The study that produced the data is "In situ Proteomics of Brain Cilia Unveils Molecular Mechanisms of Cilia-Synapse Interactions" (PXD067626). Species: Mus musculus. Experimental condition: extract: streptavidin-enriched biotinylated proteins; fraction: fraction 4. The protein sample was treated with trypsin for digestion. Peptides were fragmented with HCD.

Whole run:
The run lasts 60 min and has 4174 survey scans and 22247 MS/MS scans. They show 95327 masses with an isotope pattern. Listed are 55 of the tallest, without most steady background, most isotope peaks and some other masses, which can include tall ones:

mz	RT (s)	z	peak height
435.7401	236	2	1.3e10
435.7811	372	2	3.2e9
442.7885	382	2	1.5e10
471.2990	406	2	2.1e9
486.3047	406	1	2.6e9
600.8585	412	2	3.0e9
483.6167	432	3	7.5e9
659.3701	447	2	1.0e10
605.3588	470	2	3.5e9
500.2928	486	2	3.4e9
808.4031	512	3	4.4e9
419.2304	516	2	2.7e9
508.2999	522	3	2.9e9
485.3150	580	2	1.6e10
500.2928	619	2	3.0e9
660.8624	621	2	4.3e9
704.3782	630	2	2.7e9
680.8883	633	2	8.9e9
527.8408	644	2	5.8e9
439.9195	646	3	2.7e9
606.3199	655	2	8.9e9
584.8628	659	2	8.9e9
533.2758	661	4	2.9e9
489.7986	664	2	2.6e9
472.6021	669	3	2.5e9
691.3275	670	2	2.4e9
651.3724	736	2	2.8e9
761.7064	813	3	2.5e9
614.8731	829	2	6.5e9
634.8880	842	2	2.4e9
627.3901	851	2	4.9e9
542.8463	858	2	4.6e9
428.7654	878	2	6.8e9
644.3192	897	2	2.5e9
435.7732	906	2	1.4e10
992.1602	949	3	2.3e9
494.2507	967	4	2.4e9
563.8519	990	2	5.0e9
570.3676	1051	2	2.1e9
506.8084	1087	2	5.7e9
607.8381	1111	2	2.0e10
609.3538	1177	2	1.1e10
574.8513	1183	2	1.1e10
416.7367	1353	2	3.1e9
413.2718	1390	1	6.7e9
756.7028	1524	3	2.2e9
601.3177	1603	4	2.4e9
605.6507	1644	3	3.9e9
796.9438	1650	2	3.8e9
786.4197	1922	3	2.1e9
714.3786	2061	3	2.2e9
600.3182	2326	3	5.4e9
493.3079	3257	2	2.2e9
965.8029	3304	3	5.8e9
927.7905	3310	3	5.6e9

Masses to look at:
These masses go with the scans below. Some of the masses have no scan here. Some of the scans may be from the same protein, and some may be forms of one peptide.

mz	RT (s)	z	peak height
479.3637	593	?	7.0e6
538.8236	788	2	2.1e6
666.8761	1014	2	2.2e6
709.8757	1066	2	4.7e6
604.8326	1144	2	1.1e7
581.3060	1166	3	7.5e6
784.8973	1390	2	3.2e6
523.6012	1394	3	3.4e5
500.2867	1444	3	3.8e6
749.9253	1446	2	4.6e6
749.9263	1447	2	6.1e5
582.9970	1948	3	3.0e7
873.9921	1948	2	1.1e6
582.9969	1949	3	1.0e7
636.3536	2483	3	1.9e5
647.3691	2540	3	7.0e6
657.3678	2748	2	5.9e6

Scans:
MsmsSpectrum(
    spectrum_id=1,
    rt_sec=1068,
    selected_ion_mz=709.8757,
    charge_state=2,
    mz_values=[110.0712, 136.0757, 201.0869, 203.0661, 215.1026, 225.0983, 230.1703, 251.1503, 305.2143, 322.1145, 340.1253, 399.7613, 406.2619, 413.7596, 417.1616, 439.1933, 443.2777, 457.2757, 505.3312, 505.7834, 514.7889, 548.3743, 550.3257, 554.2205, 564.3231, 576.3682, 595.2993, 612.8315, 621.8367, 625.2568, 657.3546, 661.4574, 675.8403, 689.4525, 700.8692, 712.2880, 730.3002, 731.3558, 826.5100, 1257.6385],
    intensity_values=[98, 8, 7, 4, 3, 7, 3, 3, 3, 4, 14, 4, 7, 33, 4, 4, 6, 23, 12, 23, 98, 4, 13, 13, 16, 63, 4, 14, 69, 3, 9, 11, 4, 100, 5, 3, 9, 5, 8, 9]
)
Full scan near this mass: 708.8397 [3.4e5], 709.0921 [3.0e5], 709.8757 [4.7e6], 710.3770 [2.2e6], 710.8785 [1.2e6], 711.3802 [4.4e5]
Putative peptide: (tmtpro)-TVAIHSDVDAS
Conf.: high, 99%
Lower-ranked matches: n/a
Peak identities: {"y7": 730.3002, "b1": 406.2619, "b2": 505.3312, "b3": 576.3682, "b4": 689.4525, "b5": 826.5100, "b5^2": 413.7596, "b6^2": 457.2757, "b7^2": 514.7889, "b8^2": 564.3231, "b9^2": 621.8367, "b10^2": 657.3546, "y7-18": 712.2880, "b7-18^2": 505.7834, "b9-18^2": 612.8315, "a3": 548.3743, "a4": 661.4574, "precursor-18^2": 700.8692, "internal-SD": 203.0661, "internal-DV": 215.1026, "internal-HS": 225.0983, "internal-IH": 251.1503, "internal-HSD-18": 322.1145, "internal-HSD": 340.1253, "internal-SDVD": 417.1616, "internal-HSDV": 439.1933, "imm H": 110.0712, "whole tag": 305.2143}

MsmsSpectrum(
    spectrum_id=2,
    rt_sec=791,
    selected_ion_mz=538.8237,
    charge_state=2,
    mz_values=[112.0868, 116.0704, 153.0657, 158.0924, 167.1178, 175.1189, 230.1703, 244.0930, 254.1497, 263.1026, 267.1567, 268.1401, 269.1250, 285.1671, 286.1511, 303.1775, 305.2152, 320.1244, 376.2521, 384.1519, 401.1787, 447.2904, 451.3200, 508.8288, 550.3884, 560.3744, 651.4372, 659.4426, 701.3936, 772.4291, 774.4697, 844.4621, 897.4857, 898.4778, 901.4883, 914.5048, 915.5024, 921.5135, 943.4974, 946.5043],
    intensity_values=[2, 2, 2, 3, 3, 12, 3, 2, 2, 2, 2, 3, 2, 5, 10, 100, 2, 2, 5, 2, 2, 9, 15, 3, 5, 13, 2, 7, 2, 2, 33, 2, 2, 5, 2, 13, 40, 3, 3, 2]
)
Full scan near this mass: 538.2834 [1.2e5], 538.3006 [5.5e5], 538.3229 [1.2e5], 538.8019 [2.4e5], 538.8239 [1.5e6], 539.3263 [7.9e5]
Putative peptide: (tmtpro)-AALVDQR
Conf.: high, 99%
Lower-ranked matches: n/a
Peak identities: {"y1": 175.1189, "y2": 303.1775, "y6": 701.3936, "b1": 376.2521, "b2": 447.2904, "b3": 560.3744, "b4": 659.4426, "b5": 774.4697, "y1-17": 158.0924, "y2-18": 285.1671, "y2-17": 286.1511, "y3-17": 401.1787, "internal-DQ": 244.0930, "imm R-17": 112.0868, "whole tag": 305.2152}

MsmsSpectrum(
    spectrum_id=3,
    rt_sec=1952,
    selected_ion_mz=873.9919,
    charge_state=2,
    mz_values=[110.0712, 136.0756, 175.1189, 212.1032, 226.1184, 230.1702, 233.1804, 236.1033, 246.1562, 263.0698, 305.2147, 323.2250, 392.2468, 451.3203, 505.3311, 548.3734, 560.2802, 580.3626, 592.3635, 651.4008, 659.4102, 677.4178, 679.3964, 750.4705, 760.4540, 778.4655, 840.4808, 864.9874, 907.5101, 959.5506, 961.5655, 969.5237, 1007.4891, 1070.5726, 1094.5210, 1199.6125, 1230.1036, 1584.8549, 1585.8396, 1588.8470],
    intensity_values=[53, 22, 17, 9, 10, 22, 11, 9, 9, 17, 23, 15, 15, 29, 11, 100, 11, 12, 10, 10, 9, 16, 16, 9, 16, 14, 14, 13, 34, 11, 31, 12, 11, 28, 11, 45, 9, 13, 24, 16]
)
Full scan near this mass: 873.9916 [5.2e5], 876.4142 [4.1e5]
Putative peptide: (tmtpro)-SLSSVEYEPK(tmtpro)
Conf.: high, 99%
Lower-ranked matches: n/a
Peak identities: {"y1": 451.3203, "y2": 548.3734, "y3": 677.4178, "y4": 840.4808, "y5": 969.5237, "b1": 392.2468, "b2": 505.3311, "b3": 592.3635, "b4": 679.3964, "b5": 778.4655, "b6": 907.5101, "b7": 1070.5726, "b8": 1199.6125, "y3-18": 659.4102, "b5-18": 760.4540, "a4": 651.4008, "a5": 750.4705, "precursor-18^2": 864.9874, "imm Y": 136.0756, "whole tag": 305.2147}

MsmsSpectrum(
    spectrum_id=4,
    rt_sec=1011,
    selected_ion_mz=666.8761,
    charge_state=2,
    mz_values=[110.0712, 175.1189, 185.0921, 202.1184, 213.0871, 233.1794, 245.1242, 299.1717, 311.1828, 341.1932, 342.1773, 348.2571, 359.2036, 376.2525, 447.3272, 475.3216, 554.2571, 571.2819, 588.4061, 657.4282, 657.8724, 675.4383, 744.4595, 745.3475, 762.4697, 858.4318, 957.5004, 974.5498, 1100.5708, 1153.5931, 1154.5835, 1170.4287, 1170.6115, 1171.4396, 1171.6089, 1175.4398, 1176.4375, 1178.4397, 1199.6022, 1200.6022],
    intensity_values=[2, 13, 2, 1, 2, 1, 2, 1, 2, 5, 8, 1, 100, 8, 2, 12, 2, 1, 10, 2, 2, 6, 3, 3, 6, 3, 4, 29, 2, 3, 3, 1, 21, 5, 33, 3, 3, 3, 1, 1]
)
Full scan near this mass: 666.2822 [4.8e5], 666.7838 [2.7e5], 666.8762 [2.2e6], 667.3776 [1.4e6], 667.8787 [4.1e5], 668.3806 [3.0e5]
Putative peptide: (tmtpro)-AVISSPDPSR
Conf.: high, 99%
Lower-ranked matches: n/a
Peak identities: {"y1": 175.1189, "y3": 359.2036, "y5": 571.2819, "y7": 745.3475, "y8": 858.4318, "y9": 957.5004, "b1": 376.2525, "b2": 475.3216, "b3": 588.4061, "b4": 675.4383, "b5": 762.4697, "b7": 974.5498, "y2-17": 245.1242, "y3-18": 341.1932, "y3-17": 342.1773, "y5-17": 554.2571, "b4-18": 657.4282, "b5-18": 744.4595, "a1": 348.2571, "a2": 447.3272, "precursor-18^2": 657.8724, "internal-SP": 185.0921, "internal-PD": 213.0871}

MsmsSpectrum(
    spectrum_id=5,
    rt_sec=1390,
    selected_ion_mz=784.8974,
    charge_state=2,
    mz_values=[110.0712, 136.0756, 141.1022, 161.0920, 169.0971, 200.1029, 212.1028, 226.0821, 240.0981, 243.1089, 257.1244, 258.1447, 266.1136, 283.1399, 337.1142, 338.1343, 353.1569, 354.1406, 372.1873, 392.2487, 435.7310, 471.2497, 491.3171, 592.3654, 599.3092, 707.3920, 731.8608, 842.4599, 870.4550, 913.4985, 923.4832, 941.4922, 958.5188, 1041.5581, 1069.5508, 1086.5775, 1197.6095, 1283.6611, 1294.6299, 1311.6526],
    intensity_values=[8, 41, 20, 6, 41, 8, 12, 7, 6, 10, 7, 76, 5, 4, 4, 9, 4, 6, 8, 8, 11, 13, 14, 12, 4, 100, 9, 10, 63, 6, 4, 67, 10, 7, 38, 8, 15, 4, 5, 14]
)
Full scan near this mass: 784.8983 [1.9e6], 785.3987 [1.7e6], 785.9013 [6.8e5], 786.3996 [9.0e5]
Putative peptide: (tmtpro)-SVTDYAQQNPAA
Conf.: high, 99%
Lower-ranked matches: n/a
Peak identities: {"y2": 161.0920, "y3": 258.1447, "y4": 372.1873, "b1": 392.2487, "b2": 491.3171, "b3": 592.3654, "b4": 707.3920, "b5": 870.4550, "b6": 941.4922, "b7": 1069.5508, "b8": 1197.6095, "b9": 1311.6526, "b6-18": 923.4832, "b9-17": 1294.6299, "a5": 842.4599, "a6": 913.4985, "a7": 1041.5581, "a9": 1283.6611, "internal-PA-28": 141.1022, "internal-PA": 169.0971, "internal-AQ": 200.1029, "internal-NP": 212.1028, "internal-QN": 243.1089, "internal-QQ": 257.1244, "internal-NPA": 283.1399, "imm Y": 136.0756}

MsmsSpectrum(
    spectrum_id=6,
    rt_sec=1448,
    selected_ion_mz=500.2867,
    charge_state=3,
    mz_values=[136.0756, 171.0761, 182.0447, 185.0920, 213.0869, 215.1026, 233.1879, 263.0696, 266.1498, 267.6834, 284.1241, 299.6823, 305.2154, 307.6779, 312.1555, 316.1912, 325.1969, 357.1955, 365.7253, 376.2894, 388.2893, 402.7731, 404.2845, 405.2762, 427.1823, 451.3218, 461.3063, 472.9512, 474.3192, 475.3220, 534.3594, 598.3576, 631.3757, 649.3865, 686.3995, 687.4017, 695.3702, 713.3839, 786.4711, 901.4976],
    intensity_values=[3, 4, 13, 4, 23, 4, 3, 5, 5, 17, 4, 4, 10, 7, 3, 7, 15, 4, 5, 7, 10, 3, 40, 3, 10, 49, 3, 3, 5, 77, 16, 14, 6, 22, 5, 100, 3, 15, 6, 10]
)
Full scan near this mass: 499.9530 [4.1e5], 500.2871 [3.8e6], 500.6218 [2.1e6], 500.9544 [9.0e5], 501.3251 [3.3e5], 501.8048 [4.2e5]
Putative peptide: (tmtpro)-VAPDVDM(ox)K(tmtpro)
Conf.: high, 99%
Lower-ranked matches: n/a
Peak identities: {"y1": 451.3218, "y2": 598.3576, "y2^2": 299.6823, "y3": 713.3839, "y3^2": 357.1955, "b1": 404.2845, "b2": 475.3220, "b4": 687.4017, "b5": 786.4711, "b6": 901.4976, "y2-64": 534.3594, "y2-64^2": 267.6834, "y3-64": 649.3865, "y3-18": 695.3702, "y3-64^2": 325.1969, "a1": 376.2894, "internal-PD-28": 185.0920, "internal-PD": 213.0869, "internal-DV": 215.1026, "internal-DM(ox)": 263.0696, "internal-APD": 284.1241, "internal-PDV": 312.1555, "internal-PDVD": 427.1823, "whole tag": 305.2154}

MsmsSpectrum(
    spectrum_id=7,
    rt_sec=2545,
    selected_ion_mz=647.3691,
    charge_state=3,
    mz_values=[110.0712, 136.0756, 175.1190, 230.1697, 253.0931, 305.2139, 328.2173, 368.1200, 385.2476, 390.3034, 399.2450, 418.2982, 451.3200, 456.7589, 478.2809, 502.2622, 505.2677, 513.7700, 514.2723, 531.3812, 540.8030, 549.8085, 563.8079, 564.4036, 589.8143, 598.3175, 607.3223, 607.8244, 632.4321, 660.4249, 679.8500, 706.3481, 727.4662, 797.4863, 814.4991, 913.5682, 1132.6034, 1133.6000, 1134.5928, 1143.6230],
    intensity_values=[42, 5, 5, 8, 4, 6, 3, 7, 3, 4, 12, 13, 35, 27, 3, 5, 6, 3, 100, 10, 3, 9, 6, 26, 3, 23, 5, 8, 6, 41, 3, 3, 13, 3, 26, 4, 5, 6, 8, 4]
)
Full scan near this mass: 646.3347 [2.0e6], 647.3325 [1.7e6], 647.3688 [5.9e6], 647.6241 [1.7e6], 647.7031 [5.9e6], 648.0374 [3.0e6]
Putative peptide: (tmtpro)-ILEHDDVSYLK(tmtpro)
Conf.: high, 99%
Lower-ranked matches: n/a
Peak identities: {"y1": 451.3200, "y2": 564.4036, "y3": 727.4662, "y4": 814.4991, "y5": 913.5682, "y7": 1143.6230, "b1": 418.2982, "b2": 531.3812, "b3": 660.4249, "b4": 797.4863, "b4^2": 399.2450, "b5^2": 456.7589, "b6^2": 514.2723, "b7^2": 563.8079, "b8^2": 607.3223, "b6-18^2": 505.2677, "b8-18^2": 598.3175, "b9-18^2": 679.8500, "a1": 390.3034, "a3": 632.4321, "internal-HD": 253.0931, "internal-HDD": 368.1200, "imm H": 110.0712, "imm Y": 136.0756, "whole tag": 305.2139}

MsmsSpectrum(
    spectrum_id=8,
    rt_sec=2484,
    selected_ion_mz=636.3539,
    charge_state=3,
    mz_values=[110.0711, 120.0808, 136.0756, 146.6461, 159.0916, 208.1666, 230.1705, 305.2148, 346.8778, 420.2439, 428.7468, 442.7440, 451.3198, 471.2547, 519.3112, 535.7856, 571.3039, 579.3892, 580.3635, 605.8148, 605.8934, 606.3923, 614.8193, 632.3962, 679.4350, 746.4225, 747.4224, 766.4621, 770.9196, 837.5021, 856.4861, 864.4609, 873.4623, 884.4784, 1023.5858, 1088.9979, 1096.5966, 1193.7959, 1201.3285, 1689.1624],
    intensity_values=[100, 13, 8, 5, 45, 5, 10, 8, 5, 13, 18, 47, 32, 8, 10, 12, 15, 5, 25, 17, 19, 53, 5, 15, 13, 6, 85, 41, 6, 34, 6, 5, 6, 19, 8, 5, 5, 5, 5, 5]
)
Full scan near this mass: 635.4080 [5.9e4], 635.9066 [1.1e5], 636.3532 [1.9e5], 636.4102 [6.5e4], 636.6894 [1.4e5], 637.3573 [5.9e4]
Putative peptide: (tmtpro)-DVIDHWASVEK(tmtpro)
Conf.: high, 99%
Lower-ranked matches: n/a
Peak identities: {"y1": 451.3198, "y2": 580.3635, "y3": 679.4350, "y4": 766.4621, "y5": 837.5021, "y6": 1023.5858, "b1": 420.2439, "b2": 519.3112, "b3": 632.3962, "b4": 747.4224, "b5": 884.4784, "b5^2": 442.7440, "b6^2": 535.7856, "b7^2": 571.3039, "b8^2": 614.8193, "b8-18^2": 605.8148, "a5": 856.4861, "imm H": 110.0711, "imm W": 159.0916, "whole tag": 305.2148}

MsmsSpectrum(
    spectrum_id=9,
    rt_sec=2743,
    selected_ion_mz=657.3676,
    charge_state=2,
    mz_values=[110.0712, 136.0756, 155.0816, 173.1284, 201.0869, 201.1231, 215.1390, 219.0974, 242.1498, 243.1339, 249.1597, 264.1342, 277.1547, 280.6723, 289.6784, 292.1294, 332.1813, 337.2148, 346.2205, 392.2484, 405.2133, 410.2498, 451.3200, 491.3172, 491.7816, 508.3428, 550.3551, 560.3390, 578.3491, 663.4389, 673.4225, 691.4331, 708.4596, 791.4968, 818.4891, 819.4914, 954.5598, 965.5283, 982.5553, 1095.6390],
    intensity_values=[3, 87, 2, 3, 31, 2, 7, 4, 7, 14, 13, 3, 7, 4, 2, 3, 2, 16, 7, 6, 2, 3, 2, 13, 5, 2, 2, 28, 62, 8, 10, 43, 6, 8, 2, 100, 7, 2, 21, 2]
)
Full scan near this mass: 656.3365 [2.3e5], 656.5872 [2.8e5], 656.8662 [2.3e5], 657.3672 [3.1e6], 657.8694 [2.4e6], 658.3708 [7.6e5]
Putative peptide: (tmtpro)-SVSIQYLEA
Conf.: high, 99%
Lower-ranked matches: n/a
Peak identities: {"y2": 219.0974, "y3": 332.1813, "b1": 392.2484, "b2": 491.3172, "b3": 578.3491, "b4": 691.4331, "b5": 819.4914, "b6": 982.5553, "b7": 1095.6390, "y2-18": 201.0869, "b3-18": 560.3390, "b4-18": 673.4225, "b6-17": 965.5283, "a3": 550.3551, "a4": 663.4389, "a5": 791.4968, "a6": 954.5598, "internal-SI-28": 173.1284, "internal-SI": 201.1231, "internal-LE-28": 215.1390, "internal-IQ": 242.1498, "internal-LE": 243.1339, "internal-YL-28": 249.1597, "internal-QY-28": 264.1342, "internal-YL": 277.1547, "internal-QY": 292.1294, "internal-IQY": 405.2133, "imm Y": 136.0756}

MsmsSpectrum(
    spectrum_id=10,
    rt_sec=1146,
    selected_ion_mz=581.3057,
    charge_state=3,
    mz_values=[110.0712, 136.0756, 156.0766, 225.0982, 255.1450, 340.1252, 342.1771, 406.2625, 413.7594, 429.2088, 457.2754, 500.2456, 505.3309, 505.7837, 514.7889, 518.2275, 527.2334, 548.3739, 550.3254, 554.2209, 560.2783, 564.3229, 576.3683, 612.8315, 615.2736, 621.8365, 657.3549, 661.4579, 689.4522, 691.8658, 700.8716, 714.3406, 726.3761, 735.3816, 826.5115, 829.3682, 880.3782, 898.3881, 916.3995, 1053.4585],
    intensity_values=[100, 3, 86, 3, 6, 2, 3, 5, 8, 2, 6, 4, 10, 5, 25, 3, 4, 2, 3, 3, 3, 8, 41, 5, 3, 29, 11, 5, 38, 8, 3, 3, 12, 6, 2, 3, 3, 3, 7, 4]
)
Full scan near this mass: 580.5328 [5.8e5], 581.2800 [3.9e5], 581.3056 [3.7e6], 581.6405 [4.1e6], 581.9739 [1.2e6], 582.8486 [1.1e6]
Relative to scan 1, this peptide measures about 323.16 Da heavier. The peaks in common include scan 1's b4, b5, b5^2, b6^2, b7^2, b8^2, b9^2 and b10^2. Shifted by that mass: scan 1's y7 to 1053.4585 (y10 here).
Putative peptide: (tmtpro)-TVAIHSDVDASSVH
Conf.: high, 99%
Lower-ranked matches: n/a
Peak identities: {"y1": 156.0766, "y2": 255.1450, "y3": 342.1771, "y4": 429.2088, "y5": 500.2456, "y6": 615.2736, "y7": 714.3406, "y8": 829.3682, "y9": 916.3995, "y10": 1053.4585, "y10^2": 527.2334, "b1": 406.2625, "b2": 505.3309, "b3": 576.3683, "b4": 689.4522, "b5": 826.5115, "b5^2": 413.7594, "b6^2": 457.2754, "b7^2": 514.7889, "b8^2": 564.3229, "b9^2": 621.8365, "b10^2": 657.3549, "b11^2": 700.8716, "y9-18": 898.3881, "y10-18^2": 518.2275, "b7-18^2": 505.7837, "b9-18^2": 612.8315, "b11-18^2": 691.8658, "b12-18^2": 735.3816, "a3": 548.3739, "a4": 661.4579, "internal-HS": 225.0982, "internal-HSD": 340.1252, "imm H": 110.0712}

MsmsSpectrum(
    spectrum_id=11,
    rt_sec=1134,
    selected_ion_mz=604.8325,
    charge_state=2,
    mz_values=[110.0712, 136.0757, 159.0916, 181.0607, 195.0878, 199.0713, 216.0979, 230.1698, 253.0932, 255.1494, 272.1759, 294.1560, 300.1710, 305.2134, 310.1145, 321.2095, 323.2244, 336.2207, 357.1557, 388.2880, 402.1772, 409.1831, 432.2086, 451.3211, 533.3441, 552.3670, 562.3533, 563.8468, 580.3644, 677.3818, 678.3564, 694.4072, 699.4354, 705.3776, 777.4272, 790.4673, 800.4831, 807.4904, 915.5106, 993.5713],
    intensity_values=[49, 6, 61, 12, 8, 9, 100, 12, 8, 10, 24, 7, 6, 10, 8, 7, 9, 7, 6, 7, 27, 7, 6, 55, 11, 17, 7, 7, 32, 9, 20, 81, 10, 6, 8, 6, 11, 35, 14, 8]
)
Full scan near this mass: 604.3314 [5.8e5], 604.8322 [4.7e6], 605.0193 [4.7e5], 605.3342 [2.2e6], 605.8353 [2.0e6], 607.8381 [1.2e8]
Putative peptide: SQWLNEK(tmtpro)
Conf.: high, 99%
Lower-ranked matches: n/a
Peak identities: {"y1": 451.3211, "y2": 580.3644, "y3": 694.4072, "y4": 807.4904, "y5": 993.5713, "b2": 216.0979, "b3": 402.1772, "y2-18": 562.3533, "y3-17": 677.3818, "y4-17": 790.4673, "b2-17": 199.0713, "internal-WL-28": 272.1759, "internal-WL": 300.1710, "imm W": 159.0916, "whole tag": 305.2134}

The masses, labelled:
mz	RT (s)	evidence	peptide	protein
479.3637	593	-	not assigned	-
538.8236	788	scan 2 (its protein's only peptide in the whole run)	(tmtpro)-AALVDQR	Fggy (rests on one peptide)
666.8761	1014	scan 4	(tmtpro)-AVISSPDPSR	Acsm2
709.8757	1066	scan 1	(tmtpro)-TVAIHSDVDAS	Pcca
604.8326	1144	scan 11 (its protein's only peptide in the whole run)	SQWLNEK(tmtpro)	Gstm1 (or a close relative) (rests on one peptide)
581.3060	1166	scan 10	(tmtpro)-TVAIHSDVDASSVH	Pcca
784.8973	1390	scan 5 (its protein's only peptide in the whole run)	(tmtpro)-SVTDYAQQNPAA	Myo6 (rests on one peptide)
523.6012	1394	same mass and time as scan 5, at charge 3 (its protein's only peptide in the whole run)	(tmtpro)-SVTDYAQQNPAA	Myo6 (rests on one peptide)
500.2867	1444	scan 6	(tmtpro)-VAPDVDM(ox)K(tmtpro)	Acy1
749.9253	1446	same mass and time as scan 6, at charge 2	(tmtpro)-VAPDVDM(ox)K(tmtpro)	Acy1
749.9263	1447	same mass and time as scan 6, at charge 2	(tmtpro)-VAPDVDM(ox)K(tmtpro)	Acy1
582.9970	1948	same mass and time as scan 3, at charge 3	(tmtpro)-SLSSVEYEPK(tmtpro)	Pcca
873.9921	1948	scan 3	(tmtpro)-SLSSVEYEPK(tmtpro)	Pcca
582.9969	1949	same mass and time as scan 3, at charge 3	(tmtpro)-SLSSVEYEPK(tmtpro)	Pcca
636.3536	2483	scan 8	(tmtpro)-DVIDHWASVEK(tmtpro)	Acsm2
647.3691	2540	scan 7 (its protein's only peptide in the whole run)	(tmtpro)-ILEHDDVSYLK(tmtpro)	Gdap1l1 (rests on one peptide)
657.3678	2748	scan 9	(tmtpro)-SVSIQYLEA	Acy1

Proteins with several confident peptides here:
- Scans 1, 3 and 10: 3 peptides of Propionyl-CoA carboxylase alpha chain, mitochondrial (Pcca, Q91ZA3). These scans cover residues 46-55 and 85-98 of its 724 residues.
- Scans 4 and 8: 2 peptides of Acyl-coenzyme A synthetase ACSM2, mitochondrial (Acsm2, Q8K0L3). These scans cover residues 49-59 and 493-502 of its 575 residues.
- Scans 6 and 9: 2 peptides of Aminoacylase-1 (Acy1, Q99JW2). These scans cover residues 116-124 and 277-284 of its 408 residues.